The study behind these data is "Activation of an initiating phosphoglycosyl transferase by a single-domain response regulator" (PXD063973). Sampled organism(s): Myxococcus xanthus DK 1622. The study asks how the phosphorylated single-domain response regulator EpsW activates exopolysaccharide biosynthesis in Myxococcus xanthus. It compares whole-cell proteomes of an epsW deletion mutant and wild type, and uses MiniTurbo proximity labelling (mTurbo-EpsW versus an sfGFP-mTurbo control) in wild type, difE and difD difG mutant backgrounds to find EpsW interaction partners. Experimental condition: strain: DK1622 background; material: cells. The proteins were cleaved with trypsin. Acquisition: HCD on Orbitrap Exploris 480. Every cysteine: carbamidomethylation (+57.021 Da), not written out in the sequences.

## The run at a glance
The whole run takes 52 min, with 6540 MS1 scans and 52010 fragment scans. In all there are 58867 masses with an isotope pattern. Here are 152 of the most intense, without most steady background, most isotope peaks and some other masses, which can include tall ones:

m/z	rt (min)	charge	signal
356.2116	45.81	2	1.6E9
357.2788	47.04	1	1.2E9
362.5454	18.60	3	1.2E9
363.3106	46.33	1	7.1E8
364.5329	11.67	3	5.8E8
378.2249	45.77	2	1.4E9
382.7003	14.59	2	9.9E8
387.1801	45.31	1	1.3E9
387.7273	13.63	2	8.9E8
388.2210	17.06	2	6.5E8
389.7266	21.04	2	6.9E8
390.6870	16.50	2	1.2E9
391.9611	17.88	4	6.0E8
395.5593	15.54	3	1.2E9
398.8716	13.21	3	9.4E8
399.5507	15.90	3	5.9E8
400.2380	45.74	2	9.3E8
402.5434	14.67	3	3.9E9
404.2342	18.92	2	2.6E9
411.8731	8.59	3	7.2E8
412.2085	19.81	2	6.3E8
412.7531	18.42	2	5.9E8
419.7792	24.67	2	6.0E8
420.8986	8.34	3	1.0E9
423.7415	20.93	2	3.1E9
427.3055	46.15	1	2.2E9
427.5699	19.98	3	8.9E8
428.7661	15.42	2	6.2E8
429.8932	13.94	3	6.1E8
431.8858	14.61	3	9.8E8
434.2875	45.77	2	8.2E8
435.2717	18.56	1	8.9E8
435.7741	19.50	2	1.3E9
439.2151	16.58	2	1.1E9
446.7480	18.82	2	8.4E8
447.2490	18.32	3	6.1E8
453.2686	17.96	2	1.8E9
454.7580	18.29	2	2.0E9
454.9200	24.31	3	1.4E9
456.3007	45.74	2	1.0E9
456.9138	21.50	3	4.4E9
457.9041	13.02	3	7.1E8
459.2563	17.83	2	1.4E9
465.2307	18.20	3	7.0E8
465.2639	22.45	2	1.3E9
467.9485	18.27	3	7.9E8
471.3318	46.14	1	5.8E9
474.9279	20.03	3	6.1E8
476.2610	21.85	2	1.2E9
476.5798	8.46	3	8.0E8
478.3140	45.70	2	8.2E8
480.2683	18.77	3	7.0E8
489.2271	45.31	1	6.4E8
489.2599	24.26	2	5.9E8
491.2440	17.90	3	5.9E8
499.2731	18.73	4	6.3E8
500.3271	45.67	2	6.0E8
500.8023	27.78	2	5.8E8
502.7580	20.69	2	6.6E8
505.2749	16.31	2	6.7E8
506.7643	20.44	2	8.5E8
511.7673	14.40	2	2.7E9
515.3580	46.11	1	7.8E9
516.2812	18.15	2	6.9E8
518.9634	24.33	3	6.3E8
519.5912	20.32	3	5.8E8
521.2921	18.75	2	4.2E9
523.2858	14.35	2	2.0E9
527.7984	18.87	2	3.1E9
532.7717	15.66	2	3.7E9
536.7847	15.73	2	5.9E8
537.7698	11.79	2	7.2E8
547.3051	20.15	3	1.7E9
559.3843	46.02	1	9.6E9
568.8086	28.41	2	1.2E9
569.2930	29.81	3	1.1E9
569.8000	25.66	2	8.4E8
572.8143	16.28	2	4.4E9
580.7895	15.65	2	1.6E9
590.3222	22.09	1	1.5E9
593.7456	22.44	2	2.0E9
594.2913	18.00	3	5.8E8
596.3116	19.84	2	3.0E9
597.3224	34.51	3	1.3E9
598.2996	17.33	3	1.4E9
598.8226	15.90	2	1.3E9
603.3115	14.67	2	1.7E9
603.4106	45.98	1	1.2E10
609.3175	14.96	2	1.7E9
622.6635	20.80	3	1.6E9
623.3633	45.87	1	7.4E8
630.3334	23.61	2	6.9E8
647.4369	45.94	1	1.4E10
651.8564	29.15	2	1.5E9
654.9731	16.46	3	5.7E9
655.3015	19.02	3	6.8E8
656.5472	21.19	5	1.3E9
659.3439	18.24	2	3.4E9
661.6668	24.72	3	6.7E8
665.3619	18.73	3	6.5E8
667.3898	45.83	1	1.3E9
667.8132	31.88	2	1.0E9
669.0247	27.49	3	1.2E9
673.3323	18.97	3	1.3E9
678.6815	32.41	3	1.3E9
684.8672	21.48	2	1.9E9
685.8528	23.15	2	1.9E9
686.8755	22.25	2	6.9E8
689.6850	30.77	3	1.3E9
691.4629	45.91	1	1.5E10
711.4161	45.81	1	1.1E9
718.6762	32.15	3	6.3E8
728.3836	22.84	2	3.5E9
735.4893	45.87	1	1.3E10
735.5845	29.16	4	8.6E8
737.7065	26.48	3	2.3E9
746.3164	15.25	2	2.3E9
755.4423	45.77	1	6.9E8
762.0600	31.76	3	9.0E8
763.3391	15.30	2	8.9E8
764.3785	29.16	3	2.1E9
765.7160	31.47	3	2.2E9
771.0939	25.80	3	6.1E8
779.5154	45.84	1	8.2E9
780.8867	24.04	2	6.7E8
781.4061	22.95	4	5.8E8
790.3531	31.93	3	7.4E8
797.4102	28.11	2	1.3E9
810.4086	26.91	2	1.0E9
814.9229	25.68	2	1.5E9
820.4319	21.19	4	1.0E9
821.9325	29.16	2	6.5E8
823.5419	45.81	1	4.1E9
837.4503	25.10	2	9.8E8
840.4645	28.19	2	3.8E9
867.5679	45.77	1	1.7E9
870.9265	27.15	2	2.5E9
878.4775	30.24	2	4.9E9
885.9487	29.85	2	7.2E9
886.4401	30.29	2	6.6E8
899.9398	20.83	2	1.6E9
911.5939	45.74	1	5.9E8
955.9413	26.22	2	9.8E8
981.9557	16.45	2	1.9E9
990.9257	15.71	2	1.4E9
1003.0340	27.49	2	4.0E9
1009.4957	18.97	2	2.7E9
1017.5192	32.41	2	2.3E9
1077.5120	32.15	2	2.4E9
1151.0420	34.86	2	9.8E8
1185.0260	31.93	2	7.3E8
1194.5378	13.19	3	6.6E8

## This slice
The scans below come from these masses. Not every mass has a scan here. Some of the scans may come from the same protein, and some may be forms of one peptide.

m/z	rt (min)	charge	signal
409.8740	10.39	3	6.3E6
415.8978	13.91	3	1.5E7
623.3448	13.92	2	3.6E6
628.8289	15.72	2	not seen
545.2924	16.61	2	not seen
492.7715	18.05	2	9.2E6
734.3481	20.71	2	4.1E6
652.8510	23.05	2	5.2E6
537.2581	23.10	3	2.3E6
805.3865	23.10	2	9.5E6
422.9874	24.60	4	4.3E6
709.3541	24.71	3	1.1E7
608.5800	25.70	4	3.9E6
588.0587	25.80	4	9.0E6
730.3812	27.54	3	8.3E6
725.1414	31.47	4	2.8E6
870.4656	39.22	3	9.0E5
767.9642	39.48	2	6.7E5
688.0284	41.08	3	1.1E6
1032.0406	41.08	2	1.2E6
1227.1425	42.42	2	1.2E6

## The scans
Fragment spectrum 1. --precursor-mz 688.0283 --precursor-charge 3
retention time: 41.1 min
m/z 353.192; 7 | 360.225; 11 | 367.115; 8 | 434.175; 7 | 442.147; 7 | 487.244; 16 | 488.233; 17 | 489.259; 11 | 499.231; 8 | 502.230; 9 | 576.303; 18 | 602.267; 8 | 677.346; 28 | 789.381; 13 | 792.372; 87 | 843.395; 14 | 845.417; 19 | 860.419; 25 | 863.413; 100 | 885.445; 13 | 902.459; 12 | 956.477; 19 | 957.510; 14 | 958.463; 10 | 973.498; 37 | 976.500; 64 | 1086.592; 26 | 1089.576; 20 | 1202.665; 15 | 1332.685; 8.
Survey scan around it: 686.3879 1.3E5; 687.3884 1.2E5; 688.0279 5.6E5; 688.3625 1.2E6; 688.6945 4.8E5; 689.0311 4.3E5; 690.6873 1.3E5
Peptide candidates:
- ALFGDNLELLLADTSEAAAK - 0.90
Ions assigned:
360.225	y4
489.259	y5
576.303	y6
677.346	y7
792.372	y8
843.395	b8-NH3
845.417	y9-H2O
860.419	b8
863.413	y9
956.477	b9-NH3
973.498	b9
976.500	y10
1086.592	b10
1089.576	y11
1202.665	y12

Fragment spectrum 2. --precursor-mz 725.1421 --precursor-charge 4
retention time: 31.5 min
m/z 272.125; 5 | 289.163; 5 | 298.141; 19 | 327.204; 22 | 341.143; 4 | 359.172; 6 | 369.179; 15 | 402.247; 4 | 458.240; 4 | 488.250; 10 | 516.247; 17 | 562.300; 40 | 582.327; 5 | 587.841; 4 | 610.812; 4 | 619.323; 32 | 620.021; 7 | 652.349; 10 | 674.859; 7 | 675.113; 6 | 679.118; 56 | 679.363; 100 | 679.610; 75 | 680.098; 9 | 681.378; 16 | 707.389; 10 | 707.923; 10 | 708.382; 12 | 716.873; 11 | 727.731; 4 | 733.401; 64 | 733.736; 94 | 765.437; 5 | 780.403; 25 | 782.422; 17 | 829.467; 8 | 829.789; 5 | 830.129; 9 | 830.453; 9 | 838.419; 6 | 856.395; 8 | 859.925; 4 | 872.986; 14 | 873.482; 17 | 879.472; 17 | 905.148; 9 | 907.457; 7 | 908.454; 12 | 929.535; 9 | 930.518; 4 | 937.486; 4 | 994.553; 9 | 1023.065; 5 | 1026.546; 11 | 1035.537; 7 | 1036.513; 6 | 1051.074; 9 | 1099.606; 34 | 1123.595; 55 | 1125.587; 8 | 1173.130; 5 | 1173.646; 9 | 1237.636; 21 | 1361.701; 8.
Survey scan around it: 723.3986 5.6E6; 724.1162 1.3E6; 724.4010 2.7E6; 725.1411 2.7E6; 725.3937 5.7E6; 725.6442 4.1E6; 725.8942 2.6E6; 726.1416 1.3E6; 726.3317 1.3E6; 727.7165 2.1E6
Peptide candidates:
- ALPEAAFPGGELSQDLKPRPLTVSFEK - 0.90
Ions assigned:
582.327	y15^3+
620.021	y16^3+
707.389	y26^4+
707.923	y12^2+
733.401	y20^3+
733.736	y20^3+ isotope
765.437	y13^2+
782.422	y21^3+
829.467	y14^2+
829.789	y23^3+
830.129	y23^3+ isotope
872.986	y15^2+
873.482	y15^2+ isotope
905.148	y25^3+
929.535	y16^2+
1051.074	y19^2+
1099.606	y20^2+
1173.130	y21^2+

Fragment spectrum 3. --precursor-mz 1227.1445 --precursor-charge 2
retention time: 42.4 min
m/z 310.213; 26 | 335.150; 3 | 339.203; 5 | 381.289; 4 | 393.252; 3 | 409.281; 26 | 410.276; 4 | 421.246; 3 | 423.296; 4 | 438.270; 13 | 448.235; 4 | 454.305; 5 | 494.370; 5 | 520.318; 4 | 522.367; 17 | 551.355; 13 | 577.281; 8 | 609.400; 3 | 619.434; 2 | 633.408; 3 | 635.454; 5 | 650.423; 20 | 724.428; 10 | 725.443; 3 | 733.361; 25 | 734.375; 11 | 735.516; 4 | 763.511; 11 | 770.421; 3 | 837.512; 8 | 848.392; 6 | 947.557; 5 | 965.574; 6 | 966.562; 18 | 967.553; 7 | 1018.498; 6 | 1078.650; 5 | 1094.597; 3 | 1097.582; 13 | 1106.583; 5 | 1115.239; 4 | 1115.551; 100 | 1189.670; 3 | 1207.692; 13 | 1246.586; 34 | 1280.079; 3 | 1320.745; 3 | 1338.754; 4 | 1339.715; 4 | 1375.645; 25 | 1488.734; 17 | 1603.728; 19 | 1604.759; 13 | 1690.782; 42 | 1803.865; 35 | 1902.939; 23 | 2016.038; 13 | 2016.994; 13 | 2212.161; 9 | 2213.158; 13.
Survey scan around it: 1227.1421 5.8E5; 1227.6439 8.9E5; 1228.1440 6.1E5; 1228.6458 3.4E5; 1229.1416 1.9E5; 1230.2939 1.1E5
Peptide candidates:
- LQPVIVLSDLEMPGLDGVELCR - 0.99
Ions assigned:
310.213	int PVI
335.150	y2
339.203	b3
409.281	int PVIV
410.276	a4
421.246	b4-NH3
438.270	b4
448.235	y3
522.367	int PVIVL
551.355	b5
577.281	y4
609.400	int PVIVLS
633.408	b6-NH3
650.423	b6
733.361	y6
735.516	a7
763.511	b7
848.392	y7
947.557	b9-H2O
965.574	b9
1018.498	y9
1078.650	b10
1097.582	y20-H2O^2+
1106.583	y20^2+
1115.551	y10
1189.670	b11-H2O
1207.692	b11
1246.586	y11
1320.745	b12-H2O
1338.754	b12
1375.645	y12
1488.734	y13
1603.728	y14
1690.782	y15
1803.865	y16
1902.939	y17
2016.038	y18
2212.161	y20
2213.158	y20 isotope

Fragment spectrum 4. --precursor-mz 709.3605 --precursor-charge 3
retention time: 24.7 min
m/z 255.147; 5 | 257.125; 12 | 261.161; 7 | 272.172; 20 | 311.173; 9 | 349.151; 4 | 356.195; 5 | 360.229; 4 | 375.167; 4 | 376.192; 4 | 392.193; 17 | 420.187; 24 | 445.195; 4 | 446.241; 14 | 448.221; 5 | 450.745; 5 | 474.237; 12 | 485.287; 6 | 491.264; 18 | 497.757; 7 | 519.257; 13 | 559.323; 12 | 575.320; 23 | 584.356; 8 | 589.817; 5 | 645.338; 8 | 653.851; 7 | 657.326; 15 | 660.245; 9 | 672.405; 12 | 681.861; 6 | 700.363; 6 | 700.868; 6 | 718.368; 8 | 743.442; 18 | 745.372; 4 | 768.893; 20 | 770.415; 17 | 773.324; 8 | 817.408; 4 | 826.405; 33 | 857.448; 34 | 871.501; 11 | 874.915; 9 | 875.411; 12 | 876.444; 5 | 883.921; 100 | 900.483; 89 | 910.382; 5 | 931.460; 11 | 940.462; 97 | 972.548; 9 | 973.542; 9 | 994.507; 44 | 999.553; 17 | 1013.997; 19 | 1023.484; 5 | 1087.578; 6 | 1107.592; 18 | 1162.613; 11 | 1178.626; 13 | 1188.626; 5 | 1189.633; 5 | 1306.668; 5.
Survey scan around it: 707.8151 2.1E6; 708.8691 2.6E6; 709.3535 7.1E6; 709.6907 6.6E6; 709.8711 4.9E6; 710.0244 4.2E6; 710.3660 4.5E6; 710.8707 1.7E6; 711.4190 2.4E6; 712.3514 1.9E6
Peptide candidates:
- VFIDDTEQALHSGEVNVPR - 0.90
Ions assigned:
255.147	y2-NH3
261.161	int FI
272.172	y2
311.173	int NVP
360.229	b3
445.195	int IDDT
485.287	y4
497.757	y9^2+
584.356	y5
589.817	y11^2+
645.338	y12-NH3^2+
653.851	y12^2+
718.368	y13^2+
768.893	y14^2+
770.415	y7
817.408	y15-H2O^2+
826.405	y15^2+
857.448	y8
874.915	y16-H2O^2+
875.411	y16-NH3^2+
883.921	y16^2+
931.460	y17-H2O^2+
940.462	y17^2+
994.507	y9
1013.997	y18^2+
1107.592	y10
1178.626	y11
Looks chimeric with: AGGAYVPLDPAYPK (2+, m/z 709.87): b4 257.125, b5 420.187, b6 519.257, y5 575.320, y8 900.483, y9 999.553, y10 1162.613

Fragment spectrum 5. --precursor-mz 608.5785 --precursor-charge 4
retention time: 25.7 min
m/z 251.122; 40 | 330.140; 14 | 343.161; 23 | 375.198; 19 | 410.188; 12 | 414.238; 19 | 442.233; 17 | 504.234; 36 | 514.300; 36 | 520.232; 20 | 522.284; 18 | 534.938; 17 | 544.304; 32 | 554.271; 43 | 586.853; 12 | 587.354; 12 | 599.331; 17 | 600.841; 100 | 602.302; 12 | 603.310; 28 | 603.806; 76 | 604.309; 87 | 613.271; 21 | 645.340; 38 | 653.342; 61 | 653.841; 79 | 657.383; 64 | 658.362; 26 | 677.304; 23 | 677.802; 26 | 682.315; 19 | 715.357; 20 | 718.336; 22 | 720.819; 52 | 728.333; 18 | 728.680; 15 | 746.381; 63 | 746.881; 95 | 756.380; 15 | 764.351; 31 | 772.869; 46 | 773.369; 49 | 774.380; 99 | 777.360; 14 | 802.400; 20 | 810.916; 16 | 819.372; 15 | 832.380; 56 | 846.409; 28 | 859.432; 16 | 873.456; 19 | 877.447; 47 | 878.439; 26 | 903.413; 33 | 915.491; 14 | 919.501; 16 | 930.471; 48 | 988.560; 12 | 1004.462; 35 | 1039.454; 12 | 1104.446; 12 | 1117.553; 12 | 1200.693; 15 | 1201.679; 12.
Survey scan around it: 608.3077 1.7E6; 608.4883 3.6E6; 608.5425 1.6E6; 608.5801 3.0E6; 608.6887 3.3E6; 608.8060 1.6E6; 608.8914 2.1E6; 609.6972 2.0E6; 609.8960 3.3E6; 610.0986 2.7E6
Peptide candidates:
- LKEGPSHAVPAIILTANDVEAER with an M+1 precursor - 0.99
Ions assigned:
375.198	y3
504.234	y4
544.304	b11^2+
600.841	b12^2+
603.310	y5
604.309	y5 isotope
657.383	b13^2+
718.336	y6
832.380	y7
903.413	y8
919.501	b9
1004.462	y9
1117.553	y10
1200.693	b12

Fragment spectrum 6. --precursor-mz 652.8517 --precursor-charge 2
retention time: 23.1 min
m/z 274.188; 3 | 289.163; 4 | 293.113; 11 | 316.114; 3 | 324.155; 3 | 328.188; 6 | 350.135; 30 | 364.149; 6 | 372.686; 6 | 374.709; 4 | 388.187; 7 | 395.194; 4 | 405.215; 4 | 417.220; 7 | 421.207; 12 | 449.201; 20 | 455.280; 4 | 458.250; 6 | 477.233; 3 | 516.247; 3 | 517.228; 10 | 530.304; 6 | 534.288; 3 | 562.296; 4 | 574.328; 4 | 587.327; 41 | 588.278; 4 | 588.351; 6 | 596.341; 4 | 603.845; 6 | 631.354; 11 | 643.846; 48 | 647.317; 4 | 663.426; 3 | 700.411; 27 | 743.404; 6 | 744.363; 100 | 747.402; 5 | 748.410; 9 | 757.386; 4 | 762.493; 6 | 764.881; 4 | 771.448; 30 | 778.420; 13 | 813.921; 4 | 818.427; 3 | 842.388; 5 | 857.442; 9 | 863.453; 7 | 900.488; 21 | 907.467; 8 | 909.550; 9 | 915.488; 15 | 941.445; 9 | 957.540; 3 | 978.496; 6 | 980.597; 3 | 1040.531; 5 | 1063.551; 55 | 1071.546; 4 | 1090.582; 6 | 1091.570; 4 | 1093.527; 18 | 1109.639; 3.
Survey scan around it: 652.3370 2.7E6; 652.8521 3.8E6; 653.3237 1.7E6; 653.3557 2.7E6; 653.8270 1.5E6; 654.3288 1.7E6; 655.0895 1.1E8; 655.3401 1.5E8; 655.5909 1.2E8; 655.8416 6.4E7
Peptide candidates:
- QIYEALGLQNR - 0.99
Ions assigned:
289.163	y2
364.149	int YEA
388.187	b3-NH3
405.215	b3
417.220	y3
477.233	int IYEA
516.247	b4-H2O
517.228	b4-NH3
530.304	y4
587.327	y5
643.846	prec-H2O^2+
700.411	y6
757.386	b7-H2O
771.448	y7
900.488	y8
1063.551	y9

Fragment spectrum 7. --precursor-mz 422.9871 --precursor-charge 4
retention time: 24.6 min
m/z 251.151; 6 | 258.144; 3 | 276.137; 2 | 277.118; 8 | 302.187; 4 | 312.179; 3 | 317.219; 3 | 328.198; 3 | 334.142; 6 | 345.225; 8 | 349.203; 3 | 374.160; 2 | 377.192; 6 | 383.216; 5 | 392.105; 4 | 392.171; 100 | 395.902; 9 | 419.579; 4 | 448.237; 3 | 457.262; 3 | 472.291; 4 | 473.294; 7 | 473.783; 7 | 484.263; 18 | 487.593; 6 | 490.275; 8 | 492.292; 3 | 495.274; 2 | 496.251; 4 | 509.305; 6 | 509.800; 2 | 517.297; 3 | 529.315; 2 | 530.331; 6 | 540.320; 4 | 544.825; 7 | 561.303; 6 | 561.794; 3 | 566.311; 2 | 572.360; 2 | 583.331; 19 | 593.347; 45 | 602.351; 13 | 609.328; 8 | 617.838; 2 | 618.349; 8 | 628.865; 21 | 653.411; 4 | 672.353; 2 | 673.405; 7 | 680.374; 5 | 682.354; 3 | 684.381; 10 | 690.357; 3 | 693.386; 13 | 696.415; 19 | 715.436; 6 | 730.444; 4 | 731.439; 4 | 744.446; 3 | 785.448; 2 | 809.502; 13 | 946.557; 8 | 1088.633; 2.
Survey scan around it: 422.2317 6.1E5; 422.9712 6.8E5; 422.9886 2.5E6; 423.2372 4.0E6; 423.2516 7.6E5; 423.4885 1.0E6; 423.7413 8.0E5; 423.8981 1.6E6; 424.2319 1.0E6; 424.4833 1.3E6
Peptide candidates:
- VGFEAPAAHLLVTAHR - 0.99
Ions assigned:
251.151	int HL
277.118	int FE
312.179	y2
334.142	int GFE
377.192	int PAAH
383.216	y3
395.902	y11^3+
419.579	y12^3+
473.783	y8^2+
484.263	y4
490.275	int PAAHL
509.305	y9^2+
544.825	y10^2+
566.311	y5-NH3
583.331	y5
593.347	y11^2+
628.865	y12^2+
680.374	b14-H2O^2+
684.381	y13-H2O^2+
693.386	y13^2+
696.415	y6
809.502	y7
946.557	y8
1088.633	y10

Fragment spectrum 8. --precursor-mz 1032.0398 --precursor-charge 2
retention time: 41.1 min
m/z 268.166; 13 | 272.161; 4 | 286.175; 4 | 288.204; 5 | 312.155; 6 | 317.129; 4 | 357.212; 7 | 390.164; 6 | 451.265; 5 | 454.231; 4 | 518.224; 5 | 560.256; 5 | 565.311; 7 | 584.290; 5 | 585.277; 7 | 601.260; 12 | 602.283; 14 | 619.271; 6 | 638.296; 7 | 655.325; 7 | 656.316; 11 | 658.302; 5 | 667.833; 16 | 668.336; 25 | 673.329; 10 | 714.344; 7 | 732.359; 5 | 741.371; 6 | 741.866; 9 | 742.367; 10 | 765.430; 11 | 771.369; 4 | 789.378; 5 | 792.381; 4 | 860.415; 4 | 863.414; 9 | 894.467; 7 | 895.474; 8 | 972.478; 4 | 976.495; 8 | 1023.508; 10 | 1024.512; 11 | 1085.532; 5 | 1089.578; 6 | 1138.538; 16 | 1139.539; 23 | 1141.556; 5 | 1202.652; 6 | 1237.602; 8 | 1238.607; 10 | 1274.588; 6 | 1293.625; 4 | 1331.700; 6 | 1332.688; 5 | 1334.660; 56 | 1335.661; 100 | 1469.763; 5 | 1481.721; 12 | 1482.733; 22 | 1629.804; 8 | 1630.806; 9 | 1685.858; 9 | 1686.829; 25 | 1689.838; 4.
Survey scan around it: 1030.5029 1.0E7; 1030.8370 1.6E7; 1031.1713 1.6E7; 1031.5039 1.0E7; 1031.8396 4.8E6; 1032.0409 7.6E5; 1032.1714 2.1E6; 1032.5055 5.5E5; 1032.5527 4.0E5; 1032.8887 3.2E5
Peptide candidates:
- ALFGDNLELLLADTSEAAAK with an M+1 precursor - 0.65
- ALFGDN(deam)LELLLADTSEAAAK - 0.25
Deamidation and a 13C precursor both add about 1 Da.
Ions assigned under the best match:
272.161	y3-NH3
601.260	b6-NH3
714.344	b7-NH3
792.381	y8
860.415	b8
863.414	y9
976.495	y10
1089.578	y11
1202.652	y12
1331.700	y13
1469.763	b14-NH3
1685.858	b16-NH3

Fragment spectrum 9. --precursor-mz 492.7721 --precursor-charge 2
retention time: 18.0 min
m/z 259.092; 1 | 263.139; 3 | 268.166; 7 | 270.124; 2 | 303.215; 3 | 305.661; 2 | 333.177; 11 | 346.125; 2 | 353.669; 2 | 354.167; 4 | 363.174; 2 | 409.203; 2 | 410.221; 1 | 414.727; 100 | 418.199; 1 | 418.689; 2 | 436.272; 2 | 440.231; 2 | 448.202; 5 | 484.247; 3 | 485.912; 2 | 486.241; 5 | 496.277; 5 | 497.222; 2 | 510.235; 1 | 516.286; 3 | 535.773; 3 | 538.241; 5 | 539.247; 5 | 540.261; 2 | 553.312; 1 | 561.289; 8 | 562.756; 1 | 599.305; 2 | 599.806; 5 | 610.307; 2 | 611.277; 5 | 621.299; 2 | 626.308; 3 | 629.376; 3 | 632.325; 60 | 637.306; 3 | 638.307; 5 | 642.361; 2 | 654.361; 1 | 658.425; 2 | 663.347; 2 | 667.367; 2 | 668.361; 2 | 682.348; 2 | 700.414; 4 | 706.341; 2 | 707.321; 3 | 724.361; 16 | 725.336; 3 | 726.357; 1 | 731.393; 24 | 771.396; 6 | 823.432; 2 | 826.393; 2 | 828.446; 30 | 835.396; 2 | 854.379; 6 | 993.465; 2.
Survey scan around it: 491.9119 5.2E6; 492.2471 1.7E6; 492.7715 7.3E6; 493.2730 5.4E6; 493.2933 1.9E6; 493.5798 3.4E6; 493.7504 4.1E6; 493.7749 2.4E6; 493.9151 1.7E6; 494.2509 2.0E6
Peptide candidates:
- GVPVALDGEK - 0.99
Ions assigned:
268.166	int PVA
333.177	y3
414.727	y8^2+
448.202	y4
496.277	int PVALD
561.289	y5
632.325	y6
731.393	y7
828.446	y8

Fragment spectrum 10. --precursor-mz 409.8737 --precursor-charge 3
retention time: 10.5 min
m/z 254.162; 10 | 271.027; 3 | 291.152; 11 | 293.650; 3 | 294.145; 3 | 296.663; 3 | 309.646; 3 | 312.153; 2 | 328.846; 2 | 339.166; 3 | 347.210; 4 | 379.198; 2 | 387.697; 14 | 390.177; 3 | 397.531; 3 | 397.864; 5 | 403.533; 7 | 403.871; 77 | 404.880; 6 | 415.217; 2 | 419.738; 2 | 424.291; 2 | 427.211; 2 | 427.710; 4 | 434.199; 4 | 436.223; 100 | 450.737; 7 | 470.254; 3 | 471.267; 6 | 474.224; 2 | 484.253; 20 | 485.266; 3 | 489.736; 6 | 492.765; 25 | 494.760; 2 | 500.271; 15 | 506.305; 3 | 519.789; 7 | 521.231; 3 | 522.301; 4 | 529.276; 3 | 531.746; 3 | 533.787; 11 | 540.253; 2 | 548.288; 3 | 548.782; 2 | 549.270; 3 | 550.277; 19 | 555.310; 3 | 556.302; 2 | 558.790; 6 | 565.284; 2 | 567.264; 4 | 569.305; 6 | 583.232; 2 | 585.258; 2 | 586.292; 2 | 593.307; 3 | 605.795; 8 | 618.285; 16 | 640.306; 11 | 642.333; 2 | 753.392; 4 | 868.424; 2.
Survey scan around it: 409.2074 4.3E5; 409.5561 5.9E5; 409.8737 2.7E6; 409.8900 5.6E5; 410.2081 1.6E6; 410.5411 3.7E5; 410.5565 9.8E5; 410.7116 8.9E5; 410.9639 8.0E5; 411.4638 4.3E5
Peptide candidates:
- QDLPRPSSDGR - 0.99
Ions assigned:
254.162	int PR
291.152	y8^3+
296.663	b5-H2O^2+
309.646	y6^2+
328.846	y9^3+
339.166	b3-H2O
387.697	y7^2+
403.871	prec-H2O^3+
427.710	y8-NH3^2+
434.199	y4
436.223	y8^2+
484.253	y9-NH3^2+
489.736	b9-H2O^2+
492.765	y9^2+
521.231	y5
550.277	y10^2+
593.307	b5-NH3
618.285	y6
640.306	int PRPSSD

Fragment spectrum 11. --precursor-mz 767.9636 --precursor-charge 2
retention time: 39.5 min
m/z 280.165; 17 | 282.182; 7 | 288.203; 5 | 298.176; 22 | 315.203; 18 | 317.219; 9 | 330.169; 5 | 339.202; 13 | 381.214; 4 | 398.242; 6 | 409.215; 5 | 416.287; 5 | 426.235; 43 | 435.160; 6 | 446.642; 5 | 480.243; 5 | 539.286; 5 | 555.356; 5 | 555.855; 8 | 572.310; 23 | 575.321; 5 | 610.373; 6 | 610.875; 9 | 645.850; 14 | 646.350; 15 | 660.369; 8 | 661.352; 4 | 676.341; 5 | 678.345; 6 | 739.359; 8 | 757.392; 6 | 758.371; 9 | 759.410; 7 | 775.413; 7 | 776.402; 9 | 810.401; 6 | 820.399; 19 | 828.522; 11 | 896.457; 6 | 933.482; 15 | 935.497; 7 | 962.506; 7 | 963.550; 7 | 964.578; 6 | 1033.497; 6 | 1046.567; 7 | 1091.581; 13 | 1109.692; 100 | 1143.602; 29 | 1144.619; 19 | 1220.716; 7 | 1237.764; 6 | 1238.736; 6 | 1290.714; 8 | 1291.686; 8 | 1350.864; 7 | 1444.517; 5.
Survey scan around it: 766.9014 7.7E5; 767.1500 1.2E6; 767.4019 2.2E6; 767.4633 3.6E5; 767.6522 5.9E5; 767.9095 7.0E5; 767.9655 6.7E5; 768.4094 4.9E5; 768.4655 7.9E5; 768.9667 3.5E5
Peptide candidates:
- SPLQPALGELLVGLK - 0.90
Ions assigned:
280.165	b3-H2O
282.182	int PAL
298.176	b3
317.219	y3
339.202	int PLQ
398.242	a4
409.215	b4-NH3
416.287	y4
426.235	b4
555.356	y11^2+
610.373	y12-H2O^2+
610.875	y12-NH3^2+
828.522	y8
1109.692	y11
1220.716	y12-NH3
1237.764	y12

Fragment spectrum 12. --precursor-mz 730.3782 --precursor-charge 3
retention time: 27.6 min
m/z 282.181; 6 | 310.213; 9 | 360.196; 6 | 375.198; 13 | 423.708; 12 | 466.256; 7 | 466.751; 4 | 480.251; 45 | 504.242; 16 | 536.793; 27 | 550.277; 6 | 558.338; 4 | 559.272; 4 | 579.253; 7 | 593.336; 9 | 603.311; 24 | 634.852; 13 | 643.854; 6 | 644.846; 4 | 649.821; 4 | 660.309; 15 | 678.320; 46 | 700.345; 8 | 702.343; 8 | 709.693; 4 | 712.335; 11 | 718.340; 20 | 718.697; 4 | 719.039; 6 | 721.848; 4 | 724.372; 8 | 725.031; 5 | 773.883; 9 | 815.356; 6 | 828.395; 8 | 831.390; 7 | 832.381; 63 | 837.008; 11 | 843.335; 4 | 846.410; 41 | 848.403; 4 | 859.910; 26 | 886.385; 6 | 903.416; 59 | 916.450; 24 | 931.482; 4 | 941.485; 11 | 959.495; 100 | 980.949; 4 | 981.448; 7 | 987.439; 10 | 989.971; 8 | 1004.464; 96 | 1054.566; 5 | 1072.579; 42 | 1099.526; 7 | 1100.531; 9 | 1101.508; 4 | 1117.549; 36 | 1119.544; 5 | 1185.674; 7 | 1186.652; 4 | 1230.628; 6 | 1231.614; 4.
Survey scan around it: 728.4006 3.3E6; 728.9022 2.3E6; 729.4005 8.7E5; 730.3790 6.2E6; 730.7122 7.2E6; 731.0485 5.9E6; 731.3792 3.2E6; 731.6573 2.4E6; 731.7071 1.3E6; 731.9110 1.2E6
Peptide candidates:
- EGPSHAVPAIILTANDVEAER - 0.99
Ions assigned:
282.181	int PAI
375.198	y3
423.708	b9^2+
480.251	b10^2+
504.242	y4
536.793	b11^2+
550.277	y10-H2O^2+
579.253	b6
593.336	b12^2+
603.311	y5
634.852	b13-H2O^2+
643.854	b13^2+
660.309	b7-H2O
678.320	b7
718.340	y6
724.372	prec-H2O^3+
815.356	y7-NH3
828.395	b9-H2O
832.381	y7
846.410	b9
886.385	y8-NH3
903.416	y8
941.485	b10-H2O
959.495	b10
987.439	y9-NH3
1004.464	y9
1054.566	b11-H2O
1072.579	b11
1100.531	y10-NH3
1117.549	y10
1185.674	b12
1230.628	y11

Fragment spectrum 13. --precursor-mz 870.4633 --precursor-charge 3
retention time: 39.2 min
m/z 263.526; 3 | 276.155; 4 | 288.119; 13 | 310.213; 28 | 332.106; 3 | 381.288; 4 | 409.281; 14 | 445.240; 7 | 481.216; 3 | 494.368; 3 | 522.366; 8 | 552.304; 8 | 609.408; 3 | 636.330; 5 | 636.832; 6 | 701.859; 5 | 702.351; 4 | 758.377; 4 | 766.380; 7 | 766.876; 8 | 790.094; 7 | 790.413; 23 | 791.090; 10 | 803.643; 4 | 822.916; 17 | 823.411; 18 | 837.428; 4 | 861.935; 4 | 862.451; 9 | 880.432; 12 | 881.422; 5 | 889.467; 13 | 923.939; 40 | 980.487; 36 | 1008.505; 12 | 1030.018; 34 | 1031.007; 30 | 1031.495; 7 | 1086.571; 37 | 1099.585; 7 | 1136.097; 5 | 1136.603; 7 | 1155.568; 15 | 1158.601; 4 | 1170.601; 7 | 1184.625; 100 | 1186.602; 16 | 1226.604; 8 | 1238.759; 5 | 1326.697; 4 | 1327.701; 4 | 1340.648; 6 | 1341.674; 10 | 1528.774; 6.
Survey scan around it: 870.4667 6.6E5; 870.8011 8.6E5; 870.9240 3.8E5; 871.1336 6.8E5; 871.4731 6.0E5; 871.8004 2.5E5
Peptide candidates:
- LQPVIVLSDLEMPGLDGVELCRR - 0.99
Ions assigned:
310.213	int PVI
409.281	int PVIV
445.240	y7^2+
522.366	int PVIVL
636.330	y11^2+
636.832	y11^2+ isotope
701.859	y12^2+
766.380	y13^2+
766.876	y13^2+ isotope
822.916	y14^2+
823.411	y14^2+ isotope
880.432	y15^2+
889.467	y7
923.939	y16^2+
980.487	y17^2+
1030.018	y18^2+
1086.571	y19^2+
1099.585	y9-H2O
1136.097	y20^2+
1136.603	y20^2+ isotope
1184.625	y21^2+
Looks chimeric with: SEALNAFGNDAVYIEK (2+, m/z 870.92): y2 276.155, b3 288.119, y4 552.304, y9 1008.505, y10 1155.568, y11 1226.604, y12 1340.648

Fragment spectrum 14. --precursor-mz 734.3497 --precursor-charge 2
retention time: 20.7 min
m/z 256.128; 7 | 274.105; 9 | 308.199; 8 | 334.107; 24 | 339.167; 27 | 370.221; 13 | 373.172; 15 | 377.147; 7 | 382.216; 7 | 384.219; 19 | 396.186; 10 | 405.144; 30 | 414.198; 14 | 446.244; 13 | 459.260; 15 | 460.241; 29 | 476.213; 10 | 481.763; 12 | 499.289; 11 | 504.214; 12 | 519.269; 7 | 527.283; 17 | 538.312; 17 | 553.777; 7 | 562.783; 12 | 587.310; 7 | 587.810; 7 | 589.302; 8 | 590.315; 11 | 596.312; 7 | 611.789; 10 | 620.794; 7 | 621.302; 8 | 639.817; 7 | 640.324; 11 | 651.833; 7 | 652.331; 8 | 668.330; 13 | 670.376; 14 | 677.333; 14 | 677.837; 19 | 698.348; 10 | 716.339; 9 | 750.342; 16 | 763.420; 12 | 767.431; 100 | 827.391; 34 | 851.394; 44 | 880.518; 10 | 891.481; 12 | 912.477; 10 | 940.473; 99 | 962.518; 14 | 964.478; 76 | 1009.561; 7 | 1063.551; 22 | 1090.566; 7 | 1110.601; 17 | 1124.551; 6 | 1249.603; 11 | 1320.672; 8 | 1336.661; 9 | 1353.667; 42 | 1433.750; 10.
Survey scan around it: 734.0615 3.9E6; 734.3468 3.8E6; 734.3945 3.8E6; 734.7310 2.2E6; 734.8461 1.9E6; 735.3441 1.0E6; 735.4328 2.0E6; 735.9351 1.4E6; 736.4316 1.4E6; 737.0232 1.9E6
Peptide candidates:
- MSDAVLTCGGTLDK - 0.90
Ions assigned:
274.105	int SDA
334.107	b3
373.172	int SDAV
377.147	a4
405.144	b4
504.214	b5
590.315	y6
750.342	y7
851.394	y8
964.478	y9
1063.551	y10
1249.603	y12
Looks chimeric with: VNRPAPQQAQTELPPLPESK (3+, m/z 734.06): b3 370.221, y4 460.241, b5 538.312, y6 670.376, b7 763.420, y7 767.431, y8 880.518, b8 891.481, b9 962.518, y9 1009.561, y10 1110.601, b12 1320.672, b13 1433.750

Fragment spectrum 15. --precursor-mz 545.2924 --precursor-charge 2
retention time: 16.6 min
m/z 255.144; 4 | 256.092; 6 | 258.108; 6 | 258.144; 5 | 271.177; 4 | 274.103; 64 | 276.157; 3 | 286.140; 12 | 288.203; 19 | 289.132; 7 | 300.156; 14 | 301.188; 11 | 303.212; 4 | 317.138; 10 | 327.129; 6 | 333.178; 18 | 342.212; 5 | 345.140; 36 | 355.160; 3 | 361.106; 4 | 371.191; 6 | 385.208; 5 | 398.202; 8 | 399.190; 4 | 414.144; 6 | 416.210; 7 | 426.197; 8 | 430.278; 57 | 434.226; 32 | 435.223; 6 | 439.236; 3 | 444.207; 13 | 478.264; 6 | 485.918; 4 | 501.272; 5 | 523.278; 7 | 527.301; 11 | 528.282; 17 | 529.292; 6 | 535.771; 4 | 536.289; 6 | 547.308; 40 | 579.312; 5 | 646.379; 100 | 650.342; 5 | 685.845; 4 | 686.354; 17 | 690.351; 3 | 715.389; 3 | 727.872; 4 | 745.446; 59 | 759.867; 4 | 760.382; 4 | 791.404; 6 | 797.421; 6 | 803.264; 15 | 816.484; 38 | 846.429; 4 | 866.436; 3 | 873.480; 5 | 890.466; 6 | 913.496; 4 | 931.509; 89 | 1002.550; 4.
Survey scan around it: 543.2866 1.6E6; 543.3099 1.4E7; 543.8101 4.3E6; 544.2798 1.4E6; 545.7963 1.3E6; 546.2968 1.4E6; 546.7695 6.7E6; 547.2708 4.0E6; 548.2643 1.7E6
Peptide candidates:
- SADAVVLTGEK - 0.99
Ions assigned:
256.092	b3-H2O
258.108	int ADA
258.144	y2-H2O
274.103	b3
276.157	y2
286.140	int DAV
327.129	b4-H2O
333.178	y3
345.140	b4
385.208	int DAVV
416.210	y4-H2O
426.197	b5-H2O
434.226	y4
444.207	b5
529.292	y5-H2O
536.289	prec-H2O^2+
547.308	y5
646.379	y6
745.446	y7
816.484	y8
913.496	y9-H2O
931.509	y9
1002.550	y10

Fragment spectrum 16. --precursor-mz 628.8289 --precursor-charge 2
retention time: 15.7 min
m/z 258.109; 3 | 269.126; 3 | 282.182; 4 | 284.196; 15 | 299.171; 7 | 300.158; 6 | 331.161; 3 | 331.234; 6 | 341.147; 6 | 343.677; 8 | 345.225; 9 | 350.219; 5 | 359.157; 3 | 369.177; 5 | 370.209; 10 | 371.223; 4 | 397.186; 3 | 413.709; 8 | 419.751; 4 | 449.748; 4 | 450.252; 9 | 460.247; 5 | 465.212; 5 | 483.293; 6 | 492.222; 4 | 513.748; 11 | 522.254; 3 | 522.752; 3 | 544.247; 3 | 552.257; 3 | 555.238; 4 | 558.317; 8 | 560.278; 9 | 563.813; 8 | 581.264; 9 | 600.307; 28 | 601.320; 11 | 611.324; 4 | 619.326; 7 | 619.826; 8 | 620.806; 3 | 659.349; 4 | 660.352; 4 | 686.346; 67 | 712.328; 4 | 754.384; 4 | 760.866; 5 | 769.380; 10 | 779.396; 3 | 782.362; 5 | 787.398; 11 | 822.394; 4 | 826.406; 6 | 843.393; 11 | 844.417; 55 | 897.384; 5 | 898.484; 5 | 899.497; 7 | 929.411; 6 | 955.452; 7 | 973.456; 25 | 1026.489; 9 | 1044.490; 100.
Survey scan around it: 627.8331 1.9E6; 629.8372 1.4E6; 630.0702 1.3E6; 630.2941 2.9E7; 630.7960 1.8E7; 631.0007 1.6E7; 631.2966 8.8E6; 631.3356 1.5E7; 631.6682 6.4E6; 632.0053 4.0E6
Peptide candidates:
- LVAEGTPEDVAR - 0.99
Ions assigned:
258.109	int AEG
284.196	b3
300.158	int VAE
343.677	y6^2+
345.225	y3
359.157	int AEGT
413.709	y8-H2O^2+
460.247	y4
513.748	y10-H2O^2+
522.752	y10^2+
619.826	prec-H2O^2+
686.346	y6
769.380	y7-H2O
779.396	b8-H2O
787.398	y7
826.406	y8-H2O
844.417	y8
955.452	y9-H2O
973.456	y9
1026.489	y10-H2O
1044.490	y10

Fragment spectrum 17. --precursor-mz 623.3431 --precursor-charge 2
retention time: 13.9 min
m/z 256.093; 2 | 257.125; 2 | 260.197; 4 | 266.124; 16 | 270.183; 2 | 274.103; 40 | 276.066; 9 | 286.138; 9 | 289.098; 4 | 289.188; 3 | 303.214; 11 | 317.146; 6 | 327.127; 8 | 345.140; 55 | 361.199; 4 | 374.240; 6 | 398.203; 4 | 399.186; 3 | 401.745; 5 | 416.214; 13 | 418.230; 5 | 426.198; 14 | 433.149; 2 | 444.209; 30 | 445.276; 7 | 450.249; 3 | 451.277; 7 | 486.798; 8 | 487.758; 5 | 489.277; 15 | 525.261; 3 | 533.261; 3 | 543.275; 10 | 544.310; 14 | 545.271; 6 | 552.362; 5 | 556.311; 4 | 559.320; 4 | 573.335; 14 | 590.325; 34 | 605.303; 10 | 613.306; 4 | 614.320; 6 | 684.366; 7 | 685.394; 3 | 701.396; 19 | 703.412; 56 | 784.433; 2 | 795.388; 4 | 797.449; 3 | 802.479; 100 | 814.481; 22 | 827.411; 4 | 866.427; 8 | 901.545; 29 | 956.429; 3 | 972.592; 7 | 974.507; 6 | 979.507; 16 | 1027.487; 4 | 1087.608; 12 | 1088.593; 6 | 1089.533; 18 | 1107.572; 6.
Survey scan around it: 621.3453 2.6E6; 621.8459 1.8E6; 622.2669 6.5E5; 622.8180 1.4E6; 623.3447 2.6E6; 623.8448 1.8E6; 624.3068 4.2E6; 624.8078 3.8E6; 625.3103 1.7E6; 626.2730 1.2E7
Compared with scan 15, this peptide measures about 156.10 Da heavier. Recurring here: scan 15's b3, b4 and b5. Moved by the same mass: scan 15's y3 to 489.277 (y4 here), y4 to 590.325 (y5 here), y5 to 703.412 (y6 here), y6 to 802.479 (y7 here), y7 to 901.545 (y8 here).
Peptide candidates:
- SADAVVLTGEKR - 0.99
Ions assigned:
256.093	b3-H2O
270.183	int AVV
274.103	b3
286.138	int DAV
303.214	y2
317.146	a4
327.127	b4-H2O
345.140	b4
401.745	y7^2+
416.214	a5
426.198	b5-H2O
444.209	b5
451.277	y8^2+
486.798	y9^2+
489.277	y4
525.261	b6-H2O
543.275	b6
544.310	y10^2+
590.325	y5
685.394	y6-H2O
703.412	y6
802.479	y7
901.545	y8
972.592	y9
1087.608	y10
Looks chimeric with: HQLAYVDEAAK (2+, m/z 622.82): b2 266.124, y3 289.188, y4 418.230, b4 450.249, b5 613.306, y7 795.388, y8 866.427, y9 979.507, b9 1027.487, y10 1107.572

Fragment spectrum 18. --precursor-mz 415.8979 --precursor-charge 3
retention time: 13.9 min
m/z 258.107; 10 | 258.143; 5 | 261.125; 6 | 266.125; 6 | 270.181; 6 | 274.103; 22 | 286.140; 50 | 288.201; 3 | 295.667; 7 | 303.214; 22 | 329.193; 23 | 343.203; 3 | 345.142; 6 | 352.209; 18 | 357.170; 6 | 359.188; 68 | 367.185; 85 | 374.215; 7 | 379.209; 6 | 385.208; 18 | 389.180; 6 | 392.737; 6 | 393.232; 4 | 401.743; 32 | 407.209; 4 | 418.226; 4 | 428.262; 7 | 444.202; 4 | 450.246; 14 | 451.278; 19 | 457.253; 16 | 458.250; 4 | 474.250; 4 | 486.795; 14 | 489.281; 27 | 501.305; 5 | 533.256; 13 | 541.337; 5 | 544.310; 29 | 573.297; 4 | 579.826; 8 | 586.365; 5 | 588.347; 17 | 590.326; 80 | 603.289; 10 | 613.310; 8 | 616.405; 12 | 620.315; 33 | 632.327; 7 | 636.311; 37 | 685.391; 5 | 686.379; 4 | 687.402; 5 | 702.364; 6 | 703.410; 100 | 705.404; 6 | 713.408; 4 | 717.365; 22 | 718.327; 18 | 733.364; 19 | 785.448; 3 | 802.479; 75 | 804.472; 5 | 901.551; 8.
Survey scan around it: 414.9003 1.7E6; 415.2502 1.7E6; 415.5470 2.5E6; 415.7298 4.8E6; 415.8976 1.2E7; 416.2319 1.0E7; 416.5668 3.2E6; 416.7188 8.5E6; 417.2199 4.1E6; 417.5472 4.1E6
The same neutral mass as scan 17, in a different charge state and at about the same time. Shared peaks include scan 17's y5, y6, y7, y7^2+, y8, y8^2+, y9^2+ and y10^2+.
Peptide candidates:
- SADAVVLTGEKR - 0.99
Ions assigned:
258.107	int ADA
258.143	int EK
270.181	int AVV
274.103	b3
286.140	int DAV
295.667	y5^2+
303.214	y2
343.203	y6-H2O^2+
345.142	b4
352.209	y6^2+
385.208	int DAVV
392.737	y7-H2O^2+
393.232	y7-NH3^2+
401.743	y7^2+
451.278	y8^2+
486.795	y9^2+
489.281	y4
544.310	y10^2+
573.297	y5-NH3
579.826	y11^2+
590.326	y5
686.379	y6-NH3
703.410	y6
785.448	y7-NH3
802.479	y7
901.551	y8

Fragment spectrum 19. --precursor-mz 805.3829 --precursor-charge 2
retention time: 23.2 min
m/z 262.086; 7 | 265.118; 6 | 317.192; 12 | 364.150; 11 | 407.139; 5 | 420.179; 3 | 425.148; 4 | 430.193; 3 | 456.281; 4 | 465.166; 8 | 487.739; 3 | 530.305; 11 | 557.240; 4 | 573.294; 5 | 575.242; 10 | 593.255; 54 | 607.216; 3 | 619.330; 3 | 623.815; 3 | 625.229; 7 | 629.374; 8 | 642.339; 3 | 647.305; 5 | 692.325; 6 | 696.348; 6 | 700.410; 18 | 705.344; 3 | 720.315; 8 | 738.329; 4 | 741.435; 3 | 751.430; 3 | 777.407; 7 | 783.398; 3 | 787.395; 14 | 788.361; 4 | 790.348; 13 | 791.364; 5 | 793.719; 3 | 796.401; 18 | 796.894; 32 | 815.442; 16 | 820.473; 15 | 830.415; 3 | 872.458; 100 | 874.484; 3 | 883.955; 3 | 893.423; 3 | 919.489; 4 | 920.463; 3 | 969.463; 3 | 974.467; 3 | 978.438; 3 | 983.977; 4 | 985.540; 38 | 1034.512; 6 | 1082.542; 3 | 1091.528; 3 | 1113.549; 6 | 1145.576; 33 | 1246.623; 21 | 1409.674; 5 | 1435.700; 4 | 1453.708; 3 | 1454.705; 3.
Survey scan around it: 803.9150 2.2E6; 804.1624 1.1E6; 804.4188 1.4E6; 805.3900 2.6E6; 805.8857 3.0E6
Peptide candidates:
- AEYTCIGDAVNVAAR - 0.99
Ions assigned:
262.086	int TC
265.118	int YT
317.192	y3
364.150	b3
407.139	int YTC-H2O
425.148	int YTC
530.305	y5
573.294	y11^2+
607.216	b5-H2O
623.815	y12^2+
625.229	b5
629.374	y6
696.348	y13-H2O^2+
700.410	y7
705.344	y13^2+
815.442	y8
872.458	y9
985.540	y10
1145.576	y11
1246.623	y12
1409.674	y13

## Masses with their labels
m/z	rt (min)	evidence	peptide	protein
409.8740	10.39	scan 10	QDLPRPSSDGR	Response regulator/adenylate cyclase (Q1CVS0)
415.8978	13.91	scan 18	SADAVVLTGEKR	Response regulator/adenylate cyclase (Q1CVS0)
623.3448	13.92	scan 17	SADAVVLTGEKR	Response regulator/adenylate cyclase (Q1CVS0)
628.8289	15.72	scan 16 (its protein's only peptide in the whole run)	LVAEGTPEDVAR	uvrA (rests on one peptide)
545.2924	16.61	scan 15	SADAVVLTGEK	Response regulator/adenylate cyclase (Q1CVS0)
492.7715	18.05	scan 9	GVPVALDGEK	argG
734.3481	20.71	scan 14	MSDAVLTCGGTLDK	Response regulator/adenylate cyclase (Q1CVS0)
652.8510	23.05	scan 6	QIYEALGLQNR	Response regulator/adenylate cyclase (Q1CVS0)
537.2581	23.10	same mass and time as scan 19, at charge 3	AEYTCIGDAVNVAAR	Response regulator/adenylate cyclase (Q1CVS0)
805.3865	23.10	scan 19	AEYTCIGDAVNVAAR	Response regulator/adenylate cyclase (Q1CVS0)
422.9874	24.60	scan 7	VGFEAPAAHLLVTAHR	argG
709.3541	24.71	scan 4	VFIDDTEQALHSGEVNVPR	Putative alanine dehydrogenase (Q1CVK6)
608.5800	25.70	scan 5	LKEGPSHAVPAIILTANDVEAER with an M+1 precursor	Response regulator/adenylate cyclase (Q1CVS0)
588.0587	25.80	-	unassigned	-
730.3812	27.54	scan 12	EGPSHAVPAIILTANDVEAER	Response regulator/adenylate cyclase (Q1CVS0)
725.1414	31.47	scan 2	ALPEAAFPGGELSQDLKPRPLTVSFEK	argG
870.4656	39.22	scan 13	LQPVIVLSDLEMPGLDGVELCRR	Response regulator/adenylate cyclase (Q1CVS0)
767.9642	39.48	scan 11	SPLQPALGELLVGLK	Response regulator/adenylate cyclase (Q1CVS0)
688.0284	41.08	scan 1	ALFGDNLELLLADTSEAAAK	Putative alanine dehydrogenase (Q1CVK6)
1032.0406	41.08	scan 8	ALFGDNLELLLADTSEAAAK with an M+1 precursor (uncertain)	Putative alanine dehydrogenase (Q1CVK6)
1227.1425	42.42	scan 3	LQPVIVLSDLEMPGLDGVELCR	Response regulator/adenylate cyclase (Q1CVS0)

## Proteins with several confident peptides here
- Scans 1, 4 and 8: 2 peptides of Putative alanine dehydrogenase (MXAN_7463, Q1CVK6). These scans cover residues 149-168 and 235-253 of its 322 residues.
- Scans 2, 7 and 9: 3 peptides of argininosuccinate synthase (argG, Q1D261). These scans cover residues 197-233 and 269-284 of its 396 residues.
- Scans 3, 5, 6, 10, 11, 12, 13, 14, 15, 17, 18 and 19: 11 peptides of Response regulator/adenylate cyclase (MXAN_7396, Q1CVS0). These scans cover residues 78-92, 127-137, 142-152, 195-240, 297-308, 343-356 and 435-449 of its 497 residues.